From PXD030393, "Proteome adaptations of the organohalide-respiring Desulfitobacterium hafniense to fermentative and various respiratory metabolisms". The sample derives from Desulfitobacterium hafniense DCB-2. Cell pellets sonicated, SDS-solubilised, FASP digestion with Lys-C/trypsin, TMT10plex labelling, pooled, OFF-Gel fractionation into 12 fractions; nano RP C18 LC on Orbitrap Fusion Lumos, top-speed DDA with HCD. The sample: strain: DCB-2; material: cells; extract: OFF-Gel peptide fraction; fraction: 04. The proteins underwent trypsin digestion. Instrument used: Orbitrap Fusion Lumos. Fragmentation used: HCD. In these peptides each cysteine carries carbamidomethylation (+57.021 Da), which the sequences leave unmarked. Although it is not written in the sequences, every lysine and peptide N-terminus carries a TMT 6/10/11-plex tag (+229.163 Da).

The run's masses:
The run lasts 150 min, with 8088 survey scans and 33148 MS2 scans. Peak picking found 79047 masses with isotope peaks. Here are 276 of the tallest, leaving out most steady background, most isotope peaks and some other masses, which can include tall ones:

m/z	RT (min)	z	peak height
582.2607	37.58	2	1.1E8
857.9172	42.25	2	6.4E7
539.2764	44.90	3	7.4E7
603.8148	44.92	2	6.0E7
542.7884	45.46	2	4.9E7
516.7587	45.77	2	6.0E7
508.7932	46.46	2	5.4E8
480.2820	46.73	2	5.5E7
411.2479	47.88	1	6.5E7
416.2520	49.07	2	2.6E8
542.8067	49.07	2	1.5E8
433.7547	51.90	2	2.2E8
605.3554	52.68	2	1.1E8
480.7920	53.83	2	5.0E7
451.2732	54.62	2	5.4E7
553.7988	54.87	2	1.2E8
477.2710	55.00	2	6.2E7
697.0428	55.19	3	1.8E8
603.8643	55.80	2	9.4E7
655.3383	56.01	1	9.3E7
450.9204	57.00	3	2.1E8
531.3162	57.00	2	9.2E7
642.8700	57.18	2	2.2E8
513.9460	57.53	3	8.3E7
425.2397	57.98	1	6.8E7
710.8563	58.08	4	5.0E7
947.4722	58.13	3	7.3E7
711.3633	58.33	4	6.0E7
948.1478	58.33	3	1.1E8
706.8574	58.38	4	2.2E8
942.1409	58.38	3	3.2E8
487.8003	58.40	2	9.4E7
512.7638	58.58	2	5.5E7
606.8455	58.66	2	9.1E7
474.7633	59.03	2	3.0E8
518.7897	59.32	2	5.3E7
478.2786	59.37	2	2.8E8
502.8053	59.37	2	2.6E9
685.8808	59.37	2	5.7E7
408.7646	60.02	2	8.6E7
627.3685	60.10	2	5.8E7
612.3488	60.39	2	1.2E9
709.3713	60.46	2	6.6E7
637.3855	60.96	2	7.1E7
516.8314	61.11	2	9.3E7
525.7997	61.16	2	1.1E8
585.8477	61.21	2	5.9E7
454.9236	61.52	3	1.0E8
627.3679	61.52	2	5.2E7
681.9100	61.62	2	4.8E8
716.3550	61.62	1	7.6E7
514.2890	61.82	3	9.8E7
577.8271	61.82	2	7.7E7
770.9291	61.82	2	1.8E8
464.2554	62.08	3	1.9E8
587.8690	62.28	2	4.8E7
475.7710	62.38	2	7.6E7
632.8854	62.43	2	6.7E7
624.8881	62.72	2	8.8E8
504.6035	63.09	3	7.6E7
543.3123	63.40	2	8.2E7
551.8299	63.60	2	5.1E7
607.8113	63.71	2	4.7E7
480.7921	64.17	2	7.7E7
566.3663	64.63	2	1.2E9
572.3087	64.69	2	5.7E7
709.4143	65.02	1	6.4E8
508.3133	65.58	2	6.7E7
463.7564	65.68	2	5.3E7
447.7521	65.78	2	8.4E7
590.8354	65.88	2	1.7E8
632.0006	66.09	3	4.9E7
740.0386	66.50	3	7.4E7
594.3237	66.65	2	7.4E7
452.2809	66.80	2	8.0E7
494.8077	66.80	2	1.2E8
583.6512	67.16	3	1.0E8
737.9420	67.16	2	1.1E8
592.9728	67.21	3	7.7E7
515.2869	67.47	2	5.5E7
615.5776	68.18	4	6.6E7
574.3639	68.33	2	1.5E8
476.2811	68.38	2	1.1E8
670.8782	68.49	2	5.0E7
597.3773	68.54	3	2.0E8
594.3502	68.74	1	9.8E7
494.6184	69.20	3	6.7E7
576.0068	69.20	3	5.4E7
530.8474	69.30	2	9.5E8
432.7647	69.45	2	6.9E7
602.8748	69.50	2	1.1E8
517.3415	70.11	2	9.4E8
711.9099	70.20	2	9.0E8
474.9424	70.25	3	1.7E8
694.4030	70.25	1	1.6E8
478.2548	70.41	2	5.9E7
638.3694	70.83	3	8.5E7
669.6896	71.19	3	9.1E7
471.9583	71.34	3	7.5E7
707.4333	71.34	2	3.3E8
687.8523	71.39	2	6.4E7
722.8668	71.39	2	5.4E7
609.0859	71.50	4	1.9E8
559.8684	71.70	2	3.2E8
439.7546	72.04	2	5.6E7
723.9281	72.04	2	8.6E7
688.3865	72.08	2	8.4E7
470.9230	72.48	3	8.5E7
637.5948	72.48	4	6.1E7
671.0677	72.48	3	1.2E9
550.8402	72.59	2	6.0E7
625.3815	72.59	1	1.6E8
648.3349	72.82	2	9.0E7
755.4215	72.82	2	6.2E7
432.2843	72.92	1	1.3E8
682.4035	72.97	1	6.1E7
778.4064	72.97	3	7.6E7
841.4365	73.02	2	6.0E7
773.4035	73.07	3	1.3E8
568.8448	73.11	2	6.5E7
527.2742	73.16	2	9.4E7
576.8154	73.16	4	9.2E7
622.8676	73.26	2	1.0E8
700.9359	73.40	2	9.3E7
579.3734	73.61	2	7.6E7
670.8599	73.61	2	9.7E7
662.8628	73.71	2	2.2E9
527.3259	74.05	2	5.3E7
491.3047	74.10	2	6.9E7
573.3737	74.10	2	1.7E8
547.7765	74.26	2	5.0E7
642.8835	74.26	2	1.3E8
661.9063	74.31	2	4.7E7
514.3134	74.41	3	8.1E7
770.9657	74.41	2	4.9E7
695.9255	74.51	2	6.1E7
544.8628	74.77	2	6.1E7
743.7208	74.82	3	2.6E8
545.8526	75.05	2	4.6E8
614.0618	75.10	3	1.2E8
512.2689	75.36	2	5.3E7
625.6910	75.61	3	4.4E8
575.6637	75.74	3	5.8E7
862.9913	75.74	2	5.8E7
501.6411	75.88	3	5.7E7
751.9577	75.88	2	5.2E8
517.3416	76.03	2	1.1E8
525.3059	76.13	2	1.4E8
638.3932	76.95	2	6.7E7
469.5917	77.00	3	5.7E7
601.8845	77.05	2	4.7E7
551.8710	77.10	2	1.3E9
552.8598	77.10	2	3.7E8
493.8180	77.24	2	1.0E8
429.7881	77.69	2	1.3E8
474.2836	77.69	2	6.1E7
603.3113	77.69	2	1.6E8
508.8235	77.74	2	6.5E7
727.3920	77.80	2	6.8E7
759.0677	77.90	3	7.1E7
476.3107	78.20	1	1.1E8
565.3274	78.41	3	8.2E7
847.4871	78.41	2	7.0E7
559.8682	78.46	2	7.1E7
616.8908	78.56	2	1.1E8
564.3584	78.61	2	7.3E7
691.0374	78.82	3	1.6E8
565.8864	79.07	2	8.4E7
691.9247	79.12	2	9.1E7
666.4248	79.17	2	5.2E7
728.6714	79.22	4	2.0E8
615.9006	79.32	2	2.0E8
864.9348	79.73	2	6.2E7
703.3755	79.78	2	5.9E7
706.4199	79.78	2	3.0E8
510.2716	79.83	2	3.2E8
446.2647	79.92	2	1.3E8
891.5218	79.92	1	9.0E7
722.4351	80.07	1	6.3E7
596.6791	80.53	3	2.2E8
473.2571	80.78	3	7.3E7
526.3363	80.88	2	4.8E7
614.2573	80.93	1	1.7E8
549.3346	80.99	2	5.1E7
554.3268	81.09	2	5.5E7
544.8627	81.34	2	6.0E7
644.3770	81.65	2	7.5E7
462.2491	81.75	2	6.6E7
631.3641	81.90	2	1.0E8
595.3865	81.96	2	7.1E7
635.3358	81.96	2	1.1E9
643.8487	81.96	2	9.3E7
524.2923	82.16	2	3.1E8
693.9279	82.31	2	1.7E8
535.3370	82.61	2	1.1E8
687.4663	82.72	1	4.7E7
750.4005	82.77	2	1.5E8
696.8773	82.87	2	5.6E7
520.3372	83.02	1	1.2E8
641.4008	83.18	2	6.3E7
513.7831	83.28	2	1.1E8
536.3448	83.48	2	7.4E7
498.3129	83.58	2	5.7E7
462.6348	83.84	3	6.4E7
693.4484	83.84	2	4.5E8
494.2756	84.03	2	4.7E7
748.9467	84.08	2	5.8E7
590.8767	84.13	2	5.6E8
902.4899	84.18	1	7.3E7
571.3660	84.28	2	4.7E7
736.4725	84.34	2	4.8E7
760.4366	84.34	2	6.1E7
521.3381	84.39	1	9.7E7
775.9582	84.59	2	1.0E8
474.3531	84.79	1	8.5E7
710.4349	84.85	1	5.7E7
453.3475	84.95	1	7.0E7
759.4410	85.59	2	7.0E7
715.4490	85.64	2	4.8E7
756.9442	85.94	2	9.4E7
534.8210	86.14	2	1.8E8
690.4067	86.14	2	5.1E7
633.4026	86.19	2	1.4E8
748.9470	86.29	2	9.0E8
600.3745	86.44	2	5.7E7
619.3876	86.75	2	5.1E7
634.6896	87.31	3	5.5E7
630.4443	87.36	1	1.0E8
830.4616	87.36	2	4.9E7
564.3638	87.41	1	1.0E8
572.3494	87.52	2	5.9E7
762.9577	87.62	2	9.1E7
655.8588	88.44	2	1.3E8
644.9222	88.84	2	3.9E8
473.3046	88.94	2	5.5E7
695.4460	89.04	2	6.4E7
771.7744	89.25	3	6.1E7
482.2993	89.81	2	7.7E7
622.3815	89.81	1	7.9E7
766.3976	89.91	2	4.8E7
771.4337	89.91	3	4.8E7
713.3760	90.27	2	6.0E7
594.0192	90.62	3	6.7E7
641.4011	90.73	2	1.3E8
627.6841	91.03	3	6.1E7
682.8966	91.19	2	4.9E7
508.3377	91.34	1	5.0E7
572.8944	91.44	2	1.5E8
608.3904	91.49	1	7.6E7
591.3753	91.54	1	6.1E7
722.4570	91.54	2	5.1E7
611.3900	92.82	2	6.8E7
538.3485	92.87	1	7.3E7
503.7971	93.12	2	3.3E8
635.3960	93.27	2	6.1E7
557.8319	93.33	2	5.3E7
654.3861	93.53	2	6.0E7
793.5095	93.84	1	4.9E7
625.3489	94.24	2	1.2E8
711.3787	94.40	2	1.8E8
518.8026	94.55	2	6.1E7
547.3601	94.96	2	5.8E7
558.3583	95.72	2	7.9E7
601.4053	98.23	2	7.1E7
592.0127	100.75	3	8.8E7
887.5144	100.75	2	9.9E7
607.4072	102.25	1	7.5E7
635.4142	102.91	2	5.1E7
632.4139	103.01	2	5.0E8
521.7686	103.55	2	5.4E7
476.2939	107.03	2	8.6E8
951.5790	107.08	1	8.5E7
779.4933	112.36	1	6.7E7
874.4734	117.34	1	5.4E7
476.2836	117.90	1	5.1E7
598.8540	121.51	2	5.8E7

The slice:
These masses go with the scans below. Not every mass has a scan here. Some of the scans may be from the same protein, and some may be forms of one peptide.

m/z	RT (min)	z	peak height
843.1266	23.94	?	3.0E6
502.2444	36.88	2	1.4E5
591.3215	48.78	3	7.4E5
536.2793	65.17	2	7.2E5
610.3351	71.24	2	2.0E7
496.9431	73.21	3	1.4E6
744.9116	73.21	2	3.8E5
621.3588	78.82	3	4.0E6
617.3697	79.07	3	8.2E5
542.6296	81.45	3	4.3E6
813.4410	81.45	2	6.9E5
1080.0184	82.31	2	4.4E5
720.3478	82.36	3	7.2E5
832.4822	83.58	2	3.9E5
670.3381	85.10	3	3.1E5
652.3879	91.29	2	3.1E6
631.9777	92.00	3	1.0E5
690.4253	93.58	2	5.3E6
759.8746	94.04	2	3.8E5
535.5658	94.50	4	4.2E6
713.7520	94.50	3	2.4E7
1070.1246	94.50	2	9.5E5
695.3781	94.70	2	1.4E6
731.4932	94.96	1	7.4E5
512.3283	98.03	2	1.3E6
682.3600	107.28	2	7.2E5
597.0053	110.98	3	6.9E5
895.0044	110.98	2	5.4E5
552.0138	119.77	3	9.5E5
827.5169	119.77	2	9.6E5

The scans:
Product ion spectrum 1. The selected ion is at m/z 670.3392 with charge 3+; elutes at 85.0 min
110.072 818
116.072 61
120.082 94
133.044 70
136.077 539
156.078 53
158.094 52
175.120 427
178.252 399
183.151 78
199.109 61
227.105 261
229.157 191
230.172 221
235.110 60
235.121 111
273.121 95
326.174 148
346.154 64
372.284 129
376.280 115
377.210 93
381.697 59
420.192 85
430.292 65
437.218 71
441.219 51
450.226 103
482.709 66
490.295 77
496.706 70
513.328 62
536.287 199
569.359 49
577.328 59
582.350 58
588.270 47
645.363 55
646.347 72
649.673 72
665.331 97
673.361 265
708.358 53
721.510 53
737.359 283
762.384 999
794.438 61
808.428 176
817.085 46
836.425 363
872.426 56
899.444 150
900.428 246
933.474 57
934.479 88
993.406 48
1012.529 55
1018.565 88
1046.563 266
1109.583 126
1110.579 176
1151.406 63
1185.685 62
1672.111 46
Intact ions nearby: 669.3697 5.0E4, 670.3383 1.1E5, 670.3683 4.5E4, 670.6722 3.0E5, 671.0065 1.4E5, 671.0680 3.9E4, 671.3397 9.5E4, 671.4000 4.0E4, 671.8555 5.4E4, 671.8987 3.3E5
Peak labels: 110.072 immonium H, 120.082 immonium F, 133.044 immonium C(cam), 136.077 immonium Y, 158.094 y1-NH3, 175.120 y1, 199.109 internal-PE-CO, 227.105 internal-PE, 230.172 whole tag, 235.121 internal-HP, 273.121 y2-NH3, 326.174 internal-PEV, 377.210 b1, 381.697 y6^2+, 420.192 y3-NH3, 437.218 y3, 441.219 y7-H2O^2+, 450.226 y7^2+, 490.295 b2, 513.328 b3-CH4SO, 536.287 y4, 577.328 b3, 588.270 internal-PEVFD, 665.331 y5, 673.361 b4-CH4SO, 737.359 b4, 762.384 y6, 836.425 b5-CH4SO, 872.426 a5, 899.444 y7, 900.428 b5, 933.474 b6-CH4SO, 1012.529 y8, 1046.563 b7-CH4SO, 1109.583 y9
Interpretation: M(ox)ISCYPIHPEVFDR [confident]
From: Swt1-like HEPN domain-containing protein (Dhaf_0639, B8FV58)

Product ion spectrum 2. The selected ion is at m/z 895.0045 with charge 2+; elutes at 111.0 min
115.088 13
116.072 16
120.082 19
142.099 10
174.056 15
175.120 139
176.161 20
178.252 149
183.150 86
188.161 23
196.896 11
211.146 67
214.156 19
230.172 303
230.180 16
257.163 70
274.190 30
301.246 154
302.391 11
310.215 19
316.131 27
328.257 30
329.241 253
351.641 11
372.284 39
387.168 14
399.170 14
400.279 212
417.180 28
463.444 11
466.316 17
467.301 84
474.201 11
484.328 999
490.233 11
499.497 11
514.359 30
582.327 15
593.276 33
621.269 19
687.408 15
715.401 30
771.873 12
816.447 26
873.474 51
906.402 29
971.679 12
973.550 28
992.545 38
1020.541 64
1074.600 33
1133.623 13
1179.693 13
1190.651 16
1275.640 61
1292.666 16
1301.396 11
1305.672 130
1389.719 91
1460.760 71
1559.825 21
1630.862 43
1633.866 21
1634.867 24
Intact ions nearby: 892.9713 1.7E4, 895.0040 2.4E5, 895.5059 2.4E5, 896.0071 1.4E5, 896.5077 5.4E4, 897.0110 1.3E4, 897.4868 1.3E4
Peak labels: 120.082 immonium F, 175.120 y1, 183.150 internal-PI-CO, 211.146 internal-PI, 230.172 whole tag, 257.163 y2-NH3, 274.190 y2, 301.246 a1, 310.215 internal-PIV, 316.131 internal-PW(diox), 329.241 b1, 372.284 a2, 387.168 internal-APW(diox), 399.170 internal-PW(diox)T-H2O, 400.279 b2, 417.180 internal-PW(diox)T, 466.316 y4-H2O, 467.301 y4-NH3, 474.201 internal-PW(diox)TG, 484.328 y4, 582.327 y5-NH3, 621.269 internal-PW(diox)TGF, 687.408 a4, 715.401 b4, 816.447 b5, 873.474 b6, 973.550 y9, 992.545 a7, 1020.541 b7, 1074.600 y10, 1133.623 b8, 1190.651 b9, 1275.640 y11-NH3, 1292.666 y11, 1305.672 b10, 1389.719 y12, 1460.760 y13
Interpretation: VAPW(diox)TGFLGDPIVR [fairly confident]
From: CO-methylating acetyl-CoA synthase (Dhaf_2797, B8FXA2)

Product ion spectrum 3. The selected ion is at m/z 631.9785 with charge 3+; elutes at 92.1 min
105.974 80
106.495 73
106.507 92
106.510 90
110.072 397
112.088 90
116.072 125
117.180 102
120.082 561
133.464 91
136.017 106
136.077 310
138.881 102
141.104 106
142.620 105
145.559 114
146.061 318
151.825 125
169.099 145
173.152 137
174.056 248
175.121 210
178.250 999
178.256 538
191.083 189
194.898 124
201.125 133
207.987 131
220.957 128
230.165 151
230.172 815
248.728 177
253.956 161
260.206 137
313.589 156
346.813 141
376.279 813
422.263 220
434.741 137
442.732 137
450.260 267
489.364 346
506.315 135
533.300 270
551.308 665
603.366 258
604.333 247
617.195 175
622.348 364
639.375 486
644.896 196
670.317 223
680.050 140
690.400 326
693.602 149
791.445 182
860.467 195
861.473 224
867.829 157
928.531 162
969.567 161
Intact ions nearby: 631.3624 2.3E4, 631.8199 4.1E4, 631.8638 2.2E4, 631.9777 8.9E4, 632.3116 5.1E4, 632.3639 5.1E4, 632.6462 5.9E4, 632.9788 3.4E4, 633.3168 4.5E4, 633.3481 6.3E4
Peak labels: nothing assigned
Interpretation: not identified

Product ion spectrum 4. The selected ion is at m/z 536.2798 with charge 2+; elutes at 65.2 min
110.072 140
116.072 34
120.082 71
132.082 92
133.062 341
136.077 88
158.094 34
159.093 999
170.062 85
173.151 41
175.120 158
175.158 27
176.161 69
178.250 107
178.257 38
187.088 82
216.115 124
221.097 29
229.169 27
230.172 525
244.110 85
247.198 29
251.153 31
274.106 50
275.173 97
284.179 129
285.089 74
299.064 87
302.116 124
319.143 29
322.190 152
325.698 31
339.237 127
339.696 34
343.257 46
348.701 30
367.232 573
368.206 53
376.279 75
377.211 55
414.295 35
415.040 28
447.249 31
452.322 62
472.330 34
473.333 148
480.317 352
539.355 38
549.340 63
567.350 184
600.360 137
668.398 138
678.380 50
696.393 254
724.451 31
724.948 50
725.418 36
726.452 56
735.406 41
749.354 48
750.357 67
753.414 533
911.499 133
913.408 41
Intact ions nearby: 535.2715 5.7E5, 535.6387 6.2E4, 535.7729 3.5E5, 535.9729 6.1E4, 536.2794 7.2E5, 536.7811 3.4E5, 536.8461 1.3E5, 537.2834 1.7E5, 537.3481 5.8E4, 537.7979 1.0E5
Peak labels: 110.072 immonium H, 133.062 y1, 159.093 immonium W, 216.115 internal-GW-CO, 230.172 whole tag, 244.110 internal-GW, 274.106 internal-SEG, 302.116 y2-NH3, 319.143 y2, 339.237 a1, 339.696 b4-H2O^2+, 348.701 b4^2+, 367.232 b1, 368.206 b5-H2O^2+, 377.211 b5^2+, 452.322 a2, 480.317 b2, 539.355 a3, 549.340 b3-H2O, 567.350 b3, 668.398 a4, 678.380 b4-H2O, 696.393 b4, 725.418 a5, 735.406 b5-H2O, 753.414 b5
Interpretation: HLSEGWN [confident]
From: Swt1-like HEPN domain-containing protein (Dhaf_0639, B8FV58)

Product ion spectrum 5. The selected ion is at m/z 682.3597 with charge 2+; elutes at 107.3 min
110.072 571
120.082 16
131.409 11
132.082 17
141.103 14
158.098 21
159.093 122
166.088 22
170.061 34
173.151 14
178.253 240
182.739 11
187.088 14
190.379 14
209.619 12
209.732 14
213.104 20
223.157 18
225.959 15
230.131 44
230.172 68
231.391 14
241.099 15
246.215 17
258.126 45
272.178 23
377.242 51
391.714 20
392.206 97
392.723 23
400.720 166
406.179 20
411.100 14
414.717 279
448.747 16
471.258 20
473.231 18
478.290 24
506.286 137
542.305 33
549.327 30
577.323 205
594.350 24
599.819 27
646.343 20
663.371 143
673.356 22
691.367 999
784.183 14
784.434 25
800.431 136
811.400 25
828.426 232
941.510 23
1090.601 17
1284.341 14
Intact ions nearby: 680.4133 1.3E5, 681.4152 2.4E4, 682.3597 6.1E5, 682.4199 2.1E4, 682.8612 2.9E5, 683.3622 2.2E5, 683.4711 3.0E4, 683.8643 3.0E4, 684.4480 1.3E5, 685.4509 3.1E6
Peak labels: 110.072 immonium H, 120.082 immonium F, 159.093 immonium W, 166.088 y1, 230.131 internal-WA-CO, 230.172 whole tag, 258.126 internal-WA, 377.242 b1, 414.717 b5^2+, 471.258 b6^2+, 478.290 a2, 506.286 b2, 549.327 a3, 577.323 b3, 599.819 b8^2+, 663.371 a4, 673.356 y5, 691.367 b4, 800.431 a5, 811.400 b5-NH3, 828.426 b5, 941.510 b6
Interpretation: FEANHIWAF [confident]
From: Phosphatidylglycerol lysyltransferase C-terminal domain-containing protein (Dhaf_2382, B8FTH7)

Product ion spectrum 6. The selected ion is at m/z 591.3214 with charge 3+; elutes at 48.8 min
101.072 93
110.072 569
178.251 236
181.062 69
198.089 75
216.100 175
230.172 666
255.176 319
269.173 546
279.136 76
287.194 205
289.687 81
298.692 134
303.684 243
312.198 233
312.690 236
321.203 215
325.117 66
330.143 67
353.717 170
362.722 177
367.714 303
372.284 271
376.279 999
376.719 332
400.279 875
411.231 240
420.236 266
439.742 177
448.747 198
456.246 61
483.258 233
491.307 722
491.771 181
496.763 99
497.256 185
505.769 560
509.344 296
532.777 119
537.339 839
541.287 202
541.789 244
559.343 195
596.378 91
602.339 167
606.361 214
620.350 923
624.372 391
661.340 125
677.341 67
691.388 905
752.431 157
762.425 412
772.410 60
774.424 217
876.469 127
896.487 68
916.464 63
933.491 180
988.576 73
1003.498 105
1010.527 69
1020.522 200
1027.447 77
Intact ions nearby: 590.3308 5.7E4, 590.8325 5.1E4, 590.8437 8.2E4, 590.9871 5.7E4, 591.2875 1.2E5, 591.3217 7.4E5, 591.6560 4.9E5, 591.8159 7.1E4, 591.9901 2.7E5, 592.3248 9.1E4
Peak labels: 101.072 immonium Q, 110.072 immonium H, 198.089 internal-SQ-H2O, 216.100 internal-SQ, 230.172 whole tag, 269.173 b3^2+, 287.194 b1, 303.684 b4-H2O^2+, 312.690 b4^2+, 330.143 internal-SGNA, 367.714 b5-H2O^2+, 372.284 a2, 376.279 y1, 376.719 b5^2+, 400.279 b2, 411.231 b6-H2O^2+, 420.236 b6^2+, 439.742 b7-H2O^2+, 448.747 b7^2+, 491.307 y2, 496.763 b8-H2O^2+, 497.256 b8-NH3^2+, 505.769 b8^2+, 509.344 a3, 532.777 b9-NH3^2+, 537.339 b3, 541.287 b9^2+, 541.789 b9^2+ 13C, 596.378 a4, 602.339 y3-H2O, 606.361 b4-H2O, 620.350 y3, 624.372 b4, 691.388 y4, 752.431 b5, 762.425 y5, 876.469 y6, 896.487 b7, 916.464 y7-NH3, 933.491 y7, 1003.498 y8-NH3, 1010.527 b8, 1020.522 y8
Interpretation: GLHSQSGNAAEDK [confident]
From: dTDP-4-dehydrorhamnose 3,5-epimerase (Dhaf_4171, B8FTT7)

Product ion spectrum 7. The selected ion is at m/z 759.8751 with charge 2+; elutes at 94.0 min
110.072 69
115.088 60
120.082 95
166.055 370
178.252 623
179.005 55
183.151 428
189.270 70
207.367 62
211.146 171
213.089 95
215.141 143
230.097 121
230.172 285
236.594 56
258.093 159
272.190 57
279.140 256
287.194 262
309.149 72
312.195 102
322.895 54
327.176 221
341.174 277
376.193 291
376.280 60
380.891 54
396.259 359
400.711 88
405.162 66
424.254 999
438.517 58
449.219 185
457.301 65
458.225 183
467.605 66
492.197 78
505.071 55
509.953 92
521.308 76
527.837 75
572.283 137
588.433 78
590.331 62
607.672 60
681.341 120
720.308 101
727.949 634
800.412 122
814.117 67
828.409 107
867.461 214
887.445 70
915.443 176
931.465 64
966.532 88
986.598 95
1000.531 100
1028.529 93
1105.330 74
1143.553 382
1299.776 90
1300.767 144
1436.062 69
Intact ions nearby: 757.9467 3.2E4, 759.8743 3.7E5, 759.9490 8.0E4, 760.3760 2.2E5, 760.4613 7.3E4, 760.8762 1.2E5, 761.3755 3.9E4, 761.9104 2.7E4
Peak labels: 110.072 immonium H, 120.082 immonium F, 166.055 y1, 183.151 internal-PL-CO, 211.146 internal-PL, 213.089 internal-DP, 215.141 y2-CH4SO, 230.097 internal-PC-CO, 230.172 whole tag, 258.093 internal-PC, 279.140 y2, 287.194 b1, 312.195 y3-CH4SO, 376.193 y3, 396.259 a2, 405.162 internal-PCF, 424.254 b2, 449.219 b6-H2O^2+, 458.225 b6^2+, 492.197 internal-PCFS, 521.308 b3, 572.283 b8^2+, 681.341 b4, 720.308 internal-PCFSLD, 800.412 a5, 828.409 b5, 887.445 a6, 915.443 b6, 1000.531 a7, 1028.529 b7, 1143.553 b8
Interpretation: GHPCFSLDPLM(ox) [confident]
From: CO-methylating acetyl-CoA synthase (Dhaf_2797, B8FXA2)

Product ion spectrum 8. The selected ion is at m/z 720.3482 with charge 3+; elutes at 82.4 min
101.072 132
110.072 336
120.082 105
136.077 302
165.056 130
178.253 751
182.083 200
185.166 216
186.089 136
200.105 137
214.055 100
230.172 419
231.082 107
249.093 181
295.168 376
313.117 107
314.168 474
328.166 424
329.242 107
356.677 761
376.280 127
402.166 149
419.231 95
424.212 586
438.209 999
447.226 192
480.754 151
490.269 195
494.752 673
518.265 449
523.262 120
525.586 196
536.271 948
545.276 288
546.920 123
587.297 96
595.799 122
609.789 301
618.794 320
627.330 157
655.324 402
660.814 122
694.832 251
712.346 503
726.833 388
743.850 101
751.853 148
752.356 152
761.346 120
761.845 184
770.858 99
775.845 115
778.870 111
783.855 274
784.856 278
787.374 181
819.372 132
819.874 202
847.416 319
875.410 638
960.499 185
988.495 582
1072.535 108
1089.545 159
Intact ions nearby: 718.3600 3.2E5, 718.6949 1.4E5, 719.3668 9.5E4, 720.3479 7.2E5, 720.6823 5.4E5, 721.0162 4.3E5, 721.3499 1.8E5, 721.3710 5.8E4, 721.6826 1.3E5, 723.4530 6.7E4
Peak labels: 101.072 immonium Q, 110.072 immonium H, 136.077 immonium Y, 182.083 y1, 186.089 internal-NA, 200.105 internal-AQ, 230.172 whole tag, 231.082 internal-TM(ox)-H2O, 249.093 internal-TM(ox), 295.168 y2, 328.166 b4^2+, 356.677 b5^2+, 402.166 internal-TDNA, 419.231 a2, 438.209 b6^2+, 447.226 b2, 490.269 a3, 494.752 b7^2+, 518.265 b3, 536.271 b8-H2O^2+, 545.276 b8^2+, 609.789 b9-H2O^2+, 618.794 b9^2+, 627.330 a4, 655.324 b4, 712.346 b5, 726.833 b11^2+, 783.855 b12^2+, 819.372 b13^2+, 819.874 b13^2+ 13C, 847.416 a6, 875.410 b6, 960.499 a7, 988.495 b7, 1089.545 b8
Interpretation: GCAHGYLTM(ox)TDNAQVLY [confident]
From: dTDP-4-dehydrorhamnose 3,5-epimerase (Dhaf_4171, B8FTT7)

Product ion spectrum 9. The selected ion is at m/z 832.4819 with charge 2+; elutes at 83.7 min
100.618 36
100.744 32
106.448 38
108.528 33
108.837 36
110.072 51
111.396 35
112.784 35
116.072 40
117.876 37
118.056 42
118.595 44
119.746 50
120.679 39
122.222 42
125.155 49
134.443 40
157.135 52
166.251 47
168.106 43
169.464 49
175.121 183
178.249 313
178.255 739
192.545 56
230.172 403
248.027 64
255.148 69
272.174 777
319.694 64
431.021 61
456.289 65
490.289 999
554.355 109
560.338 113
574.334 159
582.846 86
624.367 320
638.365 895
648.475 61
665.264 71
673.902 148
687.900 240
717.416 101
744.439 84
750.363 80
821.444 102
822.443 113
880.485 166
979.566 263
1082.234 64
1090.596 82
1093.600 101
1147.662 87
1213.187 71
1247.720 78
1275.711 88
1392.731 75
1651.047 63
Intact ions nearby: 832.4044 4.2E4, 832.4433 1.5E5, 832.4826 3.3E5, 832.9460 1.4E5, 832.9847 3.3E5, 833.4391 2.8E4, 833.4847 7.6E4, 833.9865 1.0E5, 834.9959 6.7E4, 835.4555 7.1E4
Peak labels: nothing assigned
Interpretation: no reliable match

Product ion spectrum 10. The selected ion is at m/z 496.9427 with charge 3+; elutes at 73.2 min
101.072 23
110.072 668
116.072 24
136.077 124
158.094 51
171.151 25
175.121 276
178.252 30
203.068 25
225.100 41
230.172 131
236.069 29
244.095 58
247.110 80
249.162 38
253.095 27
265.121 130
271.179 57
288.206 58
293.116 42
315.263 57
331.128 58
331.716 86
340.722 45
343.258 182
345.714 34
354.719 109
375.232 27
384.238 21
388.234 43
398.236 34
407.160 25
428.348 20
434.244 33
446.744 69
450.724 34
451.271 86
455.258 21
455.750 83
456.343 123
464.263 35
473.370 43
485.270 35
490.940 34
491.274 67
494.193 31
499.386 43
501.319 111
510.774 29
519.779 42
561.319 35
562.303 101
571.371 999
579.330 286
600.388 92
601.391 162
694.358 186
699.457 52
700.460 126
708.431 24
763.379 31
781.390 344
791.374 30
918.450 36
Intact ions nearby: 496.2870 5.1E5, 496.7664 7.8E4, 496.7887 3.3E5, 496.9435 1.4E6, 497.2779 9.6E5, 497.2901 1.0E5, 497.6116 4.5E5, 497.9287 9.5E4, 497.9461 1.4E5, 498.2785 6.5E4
Peak labels: 101.072 immonium Q, 110.072 immonium H, 136.077 immonium Y, 158.094 y1-NH3, 175.121 y1, 203.068 internal-SD, 225.100 internal-HS, 230.172 whole tag, 244.095 internal-DQ, 253.095 internal-DH, 271.179 y2-NH3, 288.206 y2, 315.263 a1, 331.128 internal-SDQ, 343.258 b1, 345.714 b4-H2O^2+, 354.719 b4^2+, 398.236 b5^2+, 407.160 internal-DQY, 428.348 a2, 434.244 y3-NH3, 446.744 b6-H2O^2+, 450.724 y7-H2O^2+, 451.271 y3, 455.750 b6^2+, 456.343 b2, 490.940 precursor-H2O^3+, 494.193 internal-SDQY, 510.774 b7-H2O^2+, 519.779 b7^2+, 561.319 y4-H2O, 562.303 y4-NH3, 571.371 b3, 579.330 y4, 694.358 y5, 708.431 b4, 763.379 y6-H2O, 781.390 y6, 918.450 y7
Interpretation: LLDHSDQYIR [confident]
From: TPM domain-containing protein (Dhaf_3077, B8G039)

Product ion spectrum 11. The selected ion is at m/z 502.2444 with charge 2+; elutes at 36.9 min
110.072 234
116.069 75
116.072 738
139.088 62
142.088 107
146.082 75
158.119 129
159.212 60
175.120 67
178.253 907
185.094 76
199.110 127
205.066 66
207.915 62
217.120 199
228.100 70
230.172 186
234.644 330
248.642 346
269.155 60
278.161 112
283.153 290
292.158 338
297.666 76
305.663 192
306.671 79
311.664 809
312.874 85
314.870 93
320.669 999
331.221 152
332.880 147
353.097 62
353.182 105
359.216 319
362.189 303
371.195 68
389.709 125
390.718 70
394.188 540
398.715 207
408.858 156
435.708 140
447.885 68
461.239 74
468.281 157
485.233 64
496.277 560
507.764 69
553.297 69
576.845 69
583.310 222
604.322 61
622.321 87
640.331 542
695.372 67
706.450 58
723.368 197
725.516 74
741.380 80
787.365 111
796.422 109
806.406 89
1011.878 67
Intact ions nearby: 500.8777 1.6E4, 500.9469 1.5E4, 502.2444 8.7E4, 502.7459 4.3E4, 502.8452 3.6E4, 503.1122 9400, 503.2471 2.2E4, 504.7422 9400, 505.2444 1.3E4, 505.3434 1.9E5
Peak labels: 110.072 immonium H, 116.072 y1, 199.110 y2-H2O, 205.066 internal-GM(ox), 217.120 y2, 230.172 whole tag, 311.664 b4-H2O^2+, 320.669 b4^2+, 331.221 a1, 359.216 b1, 394.188 b5^2+, 435.708 b6-H2O^2+, 468.281 a2, 496.277 b2, 583.310 b3, 622.321 b4-H2O, 640.331 b4, 723.368 b5-CH4SO, 787.365 b5
Interpretation: EHSGM(ox)TP [confident]
From: CO-methylating acetyl-CoA synthase (Dhaf_2797, B8FXA2)

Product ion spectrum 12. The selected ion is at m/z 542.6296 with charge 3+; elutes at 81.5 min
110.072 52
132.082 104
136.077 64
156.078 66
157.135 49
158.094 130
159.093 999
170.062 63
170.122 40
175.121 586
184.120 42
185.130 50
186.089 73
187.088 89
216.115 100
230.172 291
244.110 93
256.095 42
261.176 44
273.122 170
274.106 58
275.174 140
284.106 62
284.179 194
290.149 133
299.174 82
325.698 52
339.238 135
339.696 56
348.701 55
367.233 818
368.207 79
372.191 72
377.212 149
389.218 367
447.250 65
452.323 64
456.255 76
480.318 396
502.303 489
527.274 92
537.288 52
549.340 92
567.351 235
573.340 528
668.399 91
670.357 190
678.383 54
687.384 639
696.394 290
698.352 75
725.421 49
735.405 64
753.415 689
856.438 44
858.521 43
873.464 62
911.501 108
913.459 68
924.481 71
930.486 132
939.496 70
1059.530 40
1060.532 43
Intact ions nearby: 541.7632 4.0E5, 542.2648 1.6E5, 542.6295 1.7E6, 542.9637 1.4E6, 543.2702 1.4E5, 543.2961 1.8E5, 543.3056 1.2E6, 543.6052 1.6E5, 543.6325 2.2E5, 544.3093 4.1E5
Relative to scan 4, the neutral mass is about 554.32 Da heavier. Shared peaks include that scan's b1, b2, b3, b4, b4^2+, b5 and b5^2+. Shifted by that mass: that scan's y1 to 687.384 (y6 here), y2 to 873.464 (y7 here).
Peak labels: 110.072 immonium H, 157.135 internal-AL-CO, 158.094 y1-NH3, 159.093 immonium W, 175.121 y1, 184.120 b1^2+, 185.130 internal-AL, 186.089 internal-NA, 216.115 internal-GW-CO, 230.172 whole tag, 244.110 internal-GW, 256.095 internal-SEG-H2O, 273.122 y2-NH3, 274.106 internal-SEG, 275.174 b3-H2O^2+, 284.179 b3^2+, 290.149 y2, 299.174 internal-NAL, 339.238 a1, 339.696 b4-H2O^2+, 348.701 b4^2+, 367.233 b1, 368.207 b5-H2O^2+, 372.191 y3-NH3, 377.212 b5^2+, 389.218 y3, 452.323 a2, 480.318 b2, 502.303 y4, 527.274 b7^2+, 549.340 b3-H2O, 567.351 b3, 573.340 y5, 668.399 a4, 670.357 y6-NH3, 678.383 b4-H2O, 687.384 y6, 696.394 b4, 725.421 a5, 735.405 b5-H2O, 753.415 b5, 856.438 y7-NH3, 873.464 y7, 911.501 a6, 913.459 y8-NH3, 930.486 y8, 939.496 b6, 1059.530 y9, 1060.532 y9 13C
Interpretation: HLSEGWNALVDR [confident]
From: Swt1-like HEPN domain-containing protein (Dhaf_0639, B8FV58)

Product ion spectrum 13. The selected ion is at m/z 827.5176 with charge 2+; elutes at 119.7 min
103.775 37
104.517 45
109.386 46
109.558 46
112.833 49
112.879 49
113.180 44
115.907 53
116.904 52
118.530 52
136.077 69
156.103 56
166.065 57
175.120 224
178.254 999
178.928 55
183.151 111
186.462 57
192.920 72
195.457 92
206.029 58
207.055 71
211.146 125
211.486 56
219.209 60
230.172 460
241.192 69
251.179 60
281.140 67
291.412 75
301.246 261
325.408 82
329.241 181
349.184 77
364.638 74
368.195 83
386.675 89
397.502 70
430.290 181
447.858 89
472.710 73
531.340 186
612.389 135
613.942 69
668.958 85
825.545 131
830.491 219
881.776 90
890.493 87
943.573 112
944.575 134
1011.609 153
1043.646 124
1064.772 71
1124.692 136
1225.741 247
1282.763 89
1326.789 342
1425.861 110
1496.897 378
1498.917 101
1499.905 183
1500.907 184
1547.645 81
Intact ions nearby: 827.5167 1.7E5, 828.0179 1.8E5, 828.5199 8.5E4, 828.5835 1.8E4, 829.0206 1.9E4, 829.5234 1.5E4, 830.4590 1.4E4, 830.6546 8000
Peak labels: 175.120 y1, 230.172 whole tag, 301.246 a1, 329.241 b1, 430.290 b2, 531.340 b3, 612.389 y5, 830.491 b6, 943.573 b7, 944.575 b7 13C
Interpretation: VTTLGELVPLLNR [confident]
From: CO-methylating acetyl-CoA synthase (Dhaf_2797, B8FXA2)

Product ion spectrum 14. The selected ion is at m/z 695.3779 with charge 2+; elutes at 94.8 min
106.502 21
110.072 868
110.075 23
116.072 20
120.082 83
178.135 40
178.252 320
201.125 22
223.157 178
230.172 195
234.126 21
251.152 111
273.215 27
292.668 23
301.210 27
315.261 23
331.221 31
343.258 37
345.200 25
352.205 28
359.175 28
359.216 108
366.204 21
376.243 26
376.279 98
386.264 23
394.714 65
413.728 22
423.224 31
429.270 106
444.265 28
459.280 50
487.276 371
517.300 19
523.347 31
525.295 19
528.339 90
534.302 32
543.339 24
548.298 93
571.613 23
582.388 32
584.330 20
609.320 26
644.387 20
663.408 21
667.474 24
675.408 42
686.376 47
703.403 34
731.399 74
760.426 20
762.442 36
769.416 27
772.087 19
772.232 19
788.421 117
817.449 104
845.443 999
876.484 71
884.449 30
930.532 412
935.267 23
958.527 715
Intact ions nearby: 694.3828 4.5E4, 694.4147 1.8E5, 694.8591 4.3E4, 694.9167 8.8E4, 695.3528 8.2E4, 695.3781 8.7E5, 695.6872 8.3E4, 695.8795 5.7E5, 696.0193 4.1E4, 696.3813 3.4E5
Peak labels: 110.072 immonium H, 120.082 immonium F, 223.157 internal-IH-CO, 230.172 whole tag, 251.152 internal-IH, 331.221 a1, 359.175 internal-PFGG, 359.216 b1, 459.280 a2, 487.276 b2, 548.298 b8^2+, 584.330 b3, 609.320 internal-PFGGIH, 686.376 precursor-H2O^2+, 703.403 a4, 731.399 b4, 760.426 a5, 788.421 b5, 817.449 a6, 845.443 b6, 930.532 a7, 958.527 b7
Interpretation: EQPFGGIHIY [confident]
From: Swt1-like HEPN domain-containing protein (Dhaf_0639, B8FV58)

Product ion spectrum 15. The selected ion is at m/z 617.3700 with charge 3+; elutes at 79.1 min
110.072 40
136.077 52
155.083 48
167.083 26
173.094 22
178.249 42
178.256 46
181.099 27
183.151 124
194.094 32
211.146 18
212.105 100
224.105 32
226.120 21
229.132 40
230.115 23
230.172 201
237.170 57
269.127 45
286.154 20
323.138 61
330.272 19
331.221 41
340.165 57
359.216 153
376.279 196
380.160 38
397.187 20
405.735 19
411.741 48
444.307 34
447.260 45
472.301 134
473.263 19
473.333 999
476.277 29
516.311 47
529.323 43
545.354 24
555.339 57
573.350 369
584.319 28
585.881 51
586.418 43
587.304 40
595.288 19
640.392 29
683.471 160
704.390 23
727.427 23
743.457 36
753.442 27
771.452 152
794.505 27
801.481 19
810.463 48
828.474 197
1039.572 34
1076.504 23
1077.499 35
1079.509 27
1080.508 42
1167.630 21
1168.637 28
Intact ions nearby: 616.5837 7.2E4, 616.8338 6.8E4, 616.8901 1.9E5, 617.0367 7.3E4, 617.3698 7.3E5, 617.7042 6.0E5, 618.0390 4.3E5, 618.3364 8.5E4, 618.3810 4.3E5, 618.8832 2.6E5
Peak labels: 155.083 internal-GP, 183.151 internal-PI-CO, 211.146 internal-PI, 212.105 internal-PN, 226.120 internal-QP, 230.172 whole tag, 237.170 y2^2+, 269.127 internal-GPN, 331.221 a1, 340.165 internal-PNQ, 359.216 b1, 376.279 y1, 397.187 internal-GPNQ, 444.307 a2, 472.301 b2, 473.333 y2, 545.354 a3, 555.339 b3-H2O, 573.350 b3, 586.418 y3, 595.288 internal-PTGPNQ, 683.471 y4, 743.457 a5, 753.442 b5-H2O, 771.452 b5, 794.505 y5-NH3, 810.463 b6-H2O, 828.474 b6, 1039.572 b8, 1167.630 b9, 1168.637 b9 13C
Interpretation: EITPTGPNQPIPK [confident]
From: CO-methylating acetyl-CoA synthase (Dhaf_2797, B8FXA2)

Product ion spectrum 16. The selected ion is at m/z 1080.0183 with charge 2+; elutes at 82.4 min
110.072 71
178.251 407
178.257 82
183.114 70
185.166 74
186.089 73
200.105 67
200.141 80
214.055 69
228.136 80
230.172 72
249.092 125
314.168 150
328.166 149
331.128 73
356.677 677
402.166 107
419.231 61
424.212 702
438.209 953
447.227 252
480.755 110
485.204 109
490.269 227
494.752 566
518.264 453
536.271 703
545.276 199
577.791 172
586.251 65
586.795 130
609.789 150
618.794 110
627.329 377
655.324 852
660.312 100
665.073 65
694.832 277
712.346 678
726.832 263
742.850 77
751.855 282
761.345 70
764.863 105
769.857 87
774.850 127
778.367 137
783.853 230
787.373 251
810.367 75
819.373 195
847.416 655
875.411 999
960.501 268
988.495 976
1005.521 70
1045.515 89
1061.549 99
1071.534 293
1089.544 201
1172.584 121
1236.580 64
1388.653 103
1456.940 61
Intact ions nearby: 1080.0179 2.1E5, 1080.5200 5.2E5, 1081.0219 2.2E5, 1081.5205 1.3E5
Same neutral mass as scan 8, in a different charge state and at about the same time. Recurring here: that scan's b6, b7, b8, b8^2+, b9^2+, b11^2+, b12^2+ and b13^2+.
Peak labels: 110.072 immonium H, 186.089 internal-NA, 200.105 internal-AQ, 200.141 internal-QV-CO, 228.136 internal-QV, 230.172 whole tag, 249.092 internal-TM(ox), 331.128 internal-TDN, 402.166 internal-TDNA, 419.231 a2, 447.227 b2, 490.269 a3, 518.264 b3, 536.271 b8-H2O^2+, 545.276 b8^2+, 609.789 b9-H2O^2+, 618.794 b9^2+, 627.329 a4, 655.324 b4, 660.312 b10-H2O^2+, 712.346 b5, 726.832 b11^2+, 774.850 b12-H2O^2+, 783.853 b12^2+, 810.367 b13-H2O^2+, 819.373 b13^2+, 847.416 a6, 875.411 b6, 960.501 a7, 988.495 b7, 1061.549 a8, 1071.534 b8-H2O, 1089.544 b8, 1172.584 b9-CH4SO, 1236.580 b9, 1388.653 b11-CH4SO
Interpretation: GCAHGYLTM(ox)TDNAQVLY [confident]
From: dTDP-4-dehydrorhamnose 3,5-epimerase (Dhaf_4171, B8FTT7)

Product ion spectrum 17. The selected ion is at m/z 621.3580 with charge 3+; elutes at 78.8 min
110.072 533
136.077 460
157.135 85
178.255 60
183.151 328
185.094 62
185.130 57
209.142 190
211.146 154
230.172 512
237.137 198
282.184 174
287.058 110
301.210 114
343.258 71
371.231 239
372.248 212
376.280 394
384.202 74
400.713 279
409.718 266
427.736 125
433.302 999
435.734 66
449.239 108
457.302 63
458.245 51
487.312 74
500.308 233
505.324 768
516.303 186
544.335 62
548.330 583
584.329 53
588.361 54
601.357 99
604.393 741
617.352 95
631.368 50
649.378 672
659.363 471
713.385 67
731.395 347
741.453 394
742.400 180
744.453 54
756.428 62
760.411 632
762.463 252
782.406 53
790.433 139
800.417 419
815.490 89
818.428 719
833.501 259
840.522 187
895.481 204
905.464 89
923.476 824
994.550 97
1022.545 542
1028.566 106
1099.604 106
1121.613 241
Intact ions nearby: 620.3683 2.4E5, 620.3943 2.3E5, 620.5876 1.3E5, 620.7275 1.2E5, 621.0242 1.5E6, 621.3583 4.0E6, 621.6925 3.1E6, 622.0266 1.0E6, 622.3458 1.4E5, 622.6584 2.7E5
Peak labels: 110.072 immonium H, 136.077 immonium Y, 209.142 internal-VH-CO, 230.172 whole tag, 237.137 internal-VH, 343.258 b1, 371.231 y4^2+, 376.280 y1, 457.302 b2, 487.312 y2-H2O, 505.324 y2, 544.335 b3, 604.393 y3, 631.368 a4, 659.363 b4, 741.453 y4, 742.400 b5-H2O, 760.411 b5, 840.522 y5, 895.481 a6, 905.464 b6-H2O, 923.476 b6, 994.550 a7, 1022.545 b7, 1121.613 b8
Interpretation: LNSDTYVVHVEK [confident]
From: Phosphatidylglycerol lysyltransferase C-terminal domain-containing protein (Dhaf_2382, B8FTH7)

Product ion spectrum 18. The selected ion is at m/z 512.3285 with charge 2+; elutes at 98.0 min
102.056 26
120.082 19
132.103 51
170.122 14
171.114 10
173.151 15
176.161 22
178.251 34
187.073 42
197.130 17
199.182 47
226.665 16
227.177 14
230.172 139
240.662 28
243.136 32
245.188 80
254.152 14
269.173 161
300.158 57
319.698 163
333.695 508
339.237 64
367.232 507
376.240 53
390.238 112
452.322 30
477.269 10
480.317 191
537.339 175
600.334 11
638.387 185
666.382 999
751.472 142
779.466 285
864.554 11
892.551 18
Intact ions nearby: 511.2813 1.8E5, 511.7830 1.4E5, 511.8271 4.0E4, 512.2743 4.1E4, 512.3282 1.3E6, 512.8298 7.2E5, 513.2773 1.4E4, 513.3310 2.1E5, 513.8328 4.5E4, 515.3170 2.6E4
Peak labels: 102.056 immonium E, 132.103 y1, 171.114 internal-IG, 187.073 internal-GE, 227.177 y2-H2O, 230.172 whole tag, 243.136 internal-EL, 245.188 y2, 300.158 internal-IGE, 333.695 b4^2+, 339.237 a1, 367.232 b1, 390.238 b5^2+, 452.322 a2, 480.317 b2, 537.339 b3, 638.387 a4, 666.382 b4, 751.472 a5, 779.466 b5, 864.554 a6, 892.551 b6
Interpretation: HIGELLL [confident]
From: CO-methylating acetyl-CoA synthase (Dhaf_2797, B8FXA2)

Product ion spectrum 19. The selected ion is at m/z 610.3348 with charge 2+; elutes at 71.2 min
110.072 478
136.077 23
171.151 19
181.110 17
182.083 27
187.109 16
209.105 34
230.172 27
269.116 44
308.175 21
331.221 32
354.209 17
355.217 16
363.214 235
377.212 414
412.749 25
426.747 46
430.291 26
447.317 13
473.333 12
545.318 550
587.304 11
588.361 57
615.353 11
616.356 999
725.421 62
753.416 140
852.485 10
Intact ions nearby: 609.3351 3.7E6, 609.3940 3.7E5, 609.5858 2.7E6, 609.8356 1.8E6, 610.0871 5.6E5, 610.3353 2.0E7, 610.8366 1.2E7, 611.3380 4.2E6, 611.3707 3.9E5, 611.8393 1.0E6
Peak labels: 110.072 immonium H, 136.077 immonium Y, 181.110 internal-AH-CO, 182.083 y1, 187.109 internal-VS, 209.105 internal-AH, 230.172 whole tag, 269.116 y2, 308.175 internal-AHV, 331.221 b1, 377.212 b5^2+, 426.747 b6^2+, 430.291 b2, 545.318 b3, 588.361 a4, 616.356 b4, 725.421 a5, 753.416 b5, 852.485 b6
Interpretation: TVDAHVVSY [confident]
From: Ubiquitin-associated-domain-containing protein (Dhaf_2232, B8FSQ4)

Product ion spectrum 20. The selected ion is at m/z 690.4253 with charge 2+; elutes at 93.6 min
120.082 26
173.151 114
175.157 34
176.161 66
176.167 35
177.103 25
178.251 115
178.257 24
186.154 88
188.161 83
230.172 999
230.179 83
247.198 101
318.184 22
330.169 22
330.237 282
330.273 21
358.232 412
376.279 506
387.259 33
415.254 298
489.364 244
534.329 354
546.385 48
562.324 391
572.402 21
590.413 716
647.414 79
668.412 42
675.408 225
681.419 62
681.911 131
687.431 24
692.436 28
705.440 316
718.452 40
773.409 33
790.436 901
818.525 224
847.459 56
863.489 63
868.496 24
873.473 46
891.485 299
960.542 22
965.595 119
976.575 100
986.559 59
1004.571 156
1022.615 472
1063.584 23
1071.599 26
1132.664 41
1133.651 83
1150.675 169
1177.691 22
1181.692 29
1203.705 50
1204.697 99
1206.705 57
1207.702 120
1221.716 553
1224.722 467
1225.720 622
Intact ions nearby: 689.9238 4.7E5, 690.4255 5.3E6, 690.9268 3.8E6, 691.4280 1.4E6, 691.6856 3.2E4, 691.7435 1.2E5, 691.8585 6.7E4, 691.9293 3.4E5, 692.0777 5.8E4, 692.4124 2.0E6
Peak labels: 120.082 immonium F, 230.172 whole tag, 318.184 internal-GFL, 330.169 internal-LDT, 330.237 a1, 358.232 b1, 376.279 y1, 387.259 a2, 415.254 b2, 489.364 y2, 534.329 a3, 562.324 b3, 572.402 y3-H2O, 590.413 y3, 647.414 a4, 675.408 b4, 681.419 precursor-H2O^2+, 681.911 precursor-NH3^2+, 687.431 y4-H2O, 705.440 y4, 773.409 b5-NH3, 790.436 b5, 818.525 y5, 863.489 a6, 873.473 b6-H2O, 891.485 b6, 965.595 y6, 976.575 a7, 986.559 b7-H2O, 1004.571 b7, 1022.615 y7
Interpretation: QGFLDTLK [confident]
From: ABC transporter substrate-binding protein (Dhaf_2828, B8FXD3)

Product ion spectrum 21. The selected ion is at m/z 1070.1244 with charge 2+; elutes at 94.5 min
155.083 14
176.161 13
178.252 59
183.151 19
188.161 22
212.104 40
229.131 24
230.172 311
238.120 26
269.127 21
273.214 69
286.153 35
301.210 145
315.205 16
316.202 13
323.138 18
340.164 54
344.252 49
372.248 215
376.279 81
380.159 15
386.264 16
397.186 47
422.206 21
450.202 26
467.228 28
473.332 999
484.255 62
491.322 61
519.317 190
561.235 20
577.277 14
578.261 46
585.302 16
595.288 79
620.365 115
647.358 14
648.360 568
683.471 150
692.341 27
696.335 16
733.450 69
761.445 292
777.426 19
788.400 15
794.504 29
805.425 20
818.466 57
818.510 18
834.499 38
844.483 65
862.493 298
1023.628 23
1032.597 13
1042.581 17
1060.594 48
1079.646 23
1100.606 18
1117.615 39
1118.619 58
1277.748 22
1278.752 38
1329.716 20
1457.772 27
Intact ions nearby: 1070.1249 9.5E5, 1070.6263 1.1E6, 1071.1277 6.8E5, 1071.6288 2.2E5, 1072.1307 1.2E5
Against scan 15, this peptide measures about 289.15 Da heavier. Shared peaks include scan 15's y1, y2 and y4. Shifted by that mass: that scan's b1 to 648.360 (b4 here), b2 to 761.445 (b5 here), b3 to 862.493 (b6 here), b5 to 1060.594 (b8 here), b6 to 1117.615 (b9 here).
Peak labels: 155.083 internal-GP, 212.104 internal-PN, 230.172 whole tag, 269.127 internal-GPN, 273.214 a1, 301.210 b1, 340.164 internal-PNQ, 344.252 a2, 372.248 b2, 376.279 y1, 397.186 internal-GPNQ, 467.228 internal-PTGPN, 473.332 y2, 491.322 a3, 519.317 b3, 595.288 internal-PTGPNQ, 620.365 a4, 647.358 internal-PNQPIP, 648.360 b4, 683.471 y4, 733.450 a5, 761.445 b5, 794.504 y5-NH3, 834.499 a6, 844.483 b6-H2O, 862.493 b6, 1032.597 a8, 1042.581 b8-H2O, 1060.594 b8, 1079.646 y8, 1117.615 b9, 1277.748 y10
Interpretation: AAFEITPTGPNQPIPK [confident]
From: CO-methylating acetyl-CoA synthase (Dhaf_2797, B8FXA2)

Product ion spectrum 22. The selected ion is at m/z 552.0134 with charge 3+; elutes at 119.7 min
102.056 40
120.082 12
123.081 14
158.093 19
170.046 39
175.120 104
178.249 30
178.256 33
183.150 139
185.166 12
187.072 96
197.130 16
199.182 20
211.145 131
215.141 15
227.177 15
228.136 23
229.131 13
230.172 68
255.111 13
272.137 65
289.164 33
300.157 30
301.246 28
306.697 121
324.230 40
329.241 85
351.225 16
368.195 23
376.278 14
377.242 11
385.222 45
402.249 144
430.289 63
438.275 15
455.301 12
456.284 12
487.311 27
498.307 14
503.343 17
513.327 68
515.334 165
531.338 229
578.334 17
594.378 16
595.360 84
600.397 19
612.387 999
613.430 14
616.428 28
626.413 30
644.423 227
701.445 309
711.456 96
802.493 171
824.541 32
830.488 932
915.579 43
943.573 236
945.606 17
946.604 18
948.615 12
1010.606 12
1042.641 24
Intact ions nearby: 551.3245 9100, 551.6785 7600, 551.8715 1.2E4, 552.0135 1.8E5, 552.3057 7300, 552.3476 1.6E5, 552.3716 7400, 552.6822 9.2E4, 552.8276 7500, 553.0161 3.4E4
The same neutral mass as scan 13, at another charge and at about the same time. Shared peaks include scan 13's b1, b2, b3, b6, b7, y1 and y5.
Peak labels: 102.056 immonium E, 158.093 y1-NH3, 175.120 y1, 183.150 internal-PL-CO, 187.072 internal-GE, 197.130 internal-VP, 199.182 internal-LL-CO, 211.145 internal-PL, 215.141 internal-TL, 227.177 internal-LL, 228.136 internal-LN, 230.172 whole tag, 272.137 y2-NH3, 289.164 y2, 300.157 internal-LGE, 301.246 a1, 306.697 y5^2+, 324.230 internal-PLL, 329.241 b1, 385.222 y3-NH3, 402.249 y3, 430.289 b2, 438.275 internal-PLLN, 498.307 y4-NH3, 503.343 a3, 513.327 b3-H2O, 515.334 y4, 531.338 b3, 595.360 y5-NH3, 612.387 y5, 616.428 a4, 626.413 b4-H2O, 644.423 b4, 701.445 b5, 711.456 y6, 802.493 a6, 824.541 y7, 830.488 b6, 915.579 a7, 943.573 b7, 1010.606 y9, 1042.641 b8
Interpretation: VTTLGELVPLLNR [confident]
From: CO-methylating acetyl-CoA synthase (Dhaf_2797, B8FXA2)

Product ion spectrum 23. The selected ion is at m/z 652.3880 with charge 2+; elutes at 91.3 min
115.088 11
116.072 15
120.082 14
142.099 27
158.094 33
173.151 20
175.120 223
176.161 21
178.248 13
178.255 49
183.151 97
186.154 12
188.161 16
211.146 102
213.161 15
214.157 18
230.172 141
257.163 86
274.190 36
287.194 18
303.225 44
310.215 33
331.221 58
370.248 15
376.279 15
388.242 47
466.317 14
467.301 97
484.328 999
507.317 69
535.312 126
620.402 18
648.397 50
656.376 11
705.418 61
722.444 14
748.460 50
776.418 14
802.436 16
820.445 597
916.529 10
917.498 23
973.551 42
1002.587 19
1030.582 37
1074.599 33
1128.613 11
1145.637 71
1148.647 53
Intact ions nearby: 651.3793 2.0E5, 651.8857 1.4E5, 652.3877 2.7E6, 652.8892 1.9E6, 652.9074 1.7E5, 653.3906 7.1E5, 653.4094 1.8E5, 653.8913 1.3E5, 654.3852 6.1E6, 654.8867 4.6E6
Against scan 2, this peptide measures about 485.23 Da lighter. Recurring here: scan 2's y1, y2, y4 and y9. Shifted by that mass: that scan's b5 to 331.221 (b1 here), b6 to 388.242 (b2 here), b7 to 535.312 (b3 here), b8 to 648.397 (b4 here), b9 to 705.418 (b5 here).
Peak labels: 120.082 immonium F, 158.094 y1-NH3, 175.120 y1, 183.151 internal-PI-CO, 211.146 internal-PI, 213.161 internal-IV, 230.172 whole tag, 257.163 y2-NH3, 274.190 y2, 303.225 a1, 310.215 internal-PIV, 331.221 b1, 370.248 y3-NH3, 388.242 b2, 466.317 y4-H2O, 467.301 y4-NH3, 484.328 y4, 507.317 a3, 535.312 b3, 620.402 a4, 648.397 b4, 656.376 y6, 705.418 b5, 802.436 b6-H2O, 820.445 b6, 916.529 y8, 917.498 b7, 973.551 y9, 1002.587 a8, 1030.582 b8
Interpretation: TGFLGDPIVR [confident]
From: CO-methylating acetyl-CoA synthase (Dhaf_2797, B8FXA2)

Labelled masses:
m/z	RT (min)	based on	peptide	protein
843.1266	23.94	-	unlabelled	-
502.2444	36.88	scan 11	EHSGM(ox)TP	CO-methylating acetyl-CoA synthase (B8FXA2)
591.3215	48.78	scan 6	GLHSQSGNAAEDK	dTDP-4-dehydrorhamnose 3,5-epimerase (B8FTT7)
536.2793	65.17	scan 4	HLSEGWN	Swt1-like HEPN domain-containing protein (B8FV58)
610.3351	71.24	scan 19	TVDAHVVSY	Ubiquitin-associated-domain-containing protein (B8FSQ4)
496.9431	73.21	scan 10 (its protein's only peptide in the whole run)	LLDHSDQYIR	TPM domain-containing protein (B8G039) (rests on one peptide)
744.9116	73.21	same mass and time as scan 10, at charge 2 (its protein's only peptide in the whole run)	LLDHSDQYIR	TPM domain-containing protein (B8G039) (rests on one peptide)
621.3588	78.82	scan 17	LNSDTYVVHVEK	Phosphatidylglycerol lysyltransferase C-terminal domain-containing protein (B8FTH7)
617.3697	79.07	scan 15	EITPTGPNQPIPK	CO-methylating acetyl-CoA synthase (B8FXA2)
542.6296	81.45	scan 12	HLSEGWNALVDR	Swt1-like HEPN domain-containing protein (B8FV58)
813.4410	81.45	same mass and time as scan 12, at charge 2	HLSEGWNALVDR	Swt1-like HEPN domain-containing protein (B8FV58)
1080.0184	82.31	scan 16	GCAHGYLTM(ox)TDNAQVLY	dTDP-4-dehydrorhamnose 3,5-epimerase (B8FTT7)
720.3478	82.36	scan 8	GCAHGYLTM(ox)TDNAQVLY	dTDP-4-dehydrorhamnose 3,5-epimerase (B8FTT7)
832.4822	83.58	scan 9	unlabelled	-
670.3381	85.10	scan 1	M(ox)ISCYPIHPEVFDR	Swt1-like HEPN domain-containing protein (B8FV58)
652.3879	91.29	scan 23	TGFLGDPIVR	CO-methylating acetyl-CoA synthase (B8FXA2)
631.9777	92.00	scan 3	unlabelled	-
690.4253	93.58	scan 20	QGFLDTLK	ABC transporter substrate-binding protein (B8FXD3)
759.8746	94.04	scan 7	GHPCFSLDPLM(ox)	CO-methylating acetyl-CoA synthase (B8FXA2)
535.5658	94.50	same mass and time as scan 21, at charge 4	AAFEITPTGPNQPIPK	CO-methylating acetyl-CoA synthase (B8FXA2)
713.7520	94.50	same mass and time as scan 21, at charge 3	AAFEITPTGPNQPIPK	CO-methylating acetyl-CoA synthase (B8FXA2)
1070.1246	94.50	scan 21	AAFEITPTGPNQPIPK	CO-methylating acetyl-CoA synthase (B8FXA2)
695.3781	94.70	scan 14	EQPFGGIHIY	Swt1-like HEPN domain-containing protein (B8FV58)
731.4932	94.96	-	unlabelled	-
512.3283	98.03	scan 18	HIGELLL	CO-methylating acetyl-CoA synthase (B8FXA2)
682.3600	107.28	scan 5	FEANHIWAF	Phosphatidylglycerol lysyltransferase C-terminal domain-containing protein (B8FTH7)
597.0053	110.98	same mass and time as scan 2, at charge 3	VAPW(diox)TGFLGDPIVR	CO-methylating acetyl-CoA synthase (B8FXA2)
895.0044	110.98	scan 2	VAPW(diox)TGFLGDPIVR	CO-methylating acetyl-CoA synthase (B8FXA2)
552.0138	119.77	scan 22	VTTLGELVPLLNR	CO-methylating acetyl-CoA synthase (B8FXA2)
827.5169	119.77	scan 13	VTTLGELVPLLNR	CO-methylating acetyl-CoA synthase (B8FXA2)

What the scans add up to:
- Scans 1, 4, 12 and 14: 4 peptides of Swt1-like HEPN domain-containing protein (Dhaf_0639, B8FV58). These scans cover residues 519-532, 589-600 and 728-737 of its 1137 residues.
- Scans 2, 7, 11, 13, 15, 18, 21, 22 and 23: 8 peptides of CO-methylating acetyl-CoA synthase (Dhaf_2797, B8FXA2). These scans cover residues 73-85, 126-139, 440-446, 535-550, 614-620 and 716-726 of its 726 residues.
- Scans 5 and 17: 2 peptides of Phosphatidylglycerol lysyltransferase C-terminal domain-containing protein (Dhaf_2382, B8FTH7). These scans cover residues 148-156 and 225-236 of its 299 residues.
- Scans 6, 8 and 16: 2 peptides of dTDP-4-dehydrorhamnose 3,5-epimerase (Dhaf_4171, B8FTT7). These scans cover residues 60-72 and 116-132 of its 178 residues.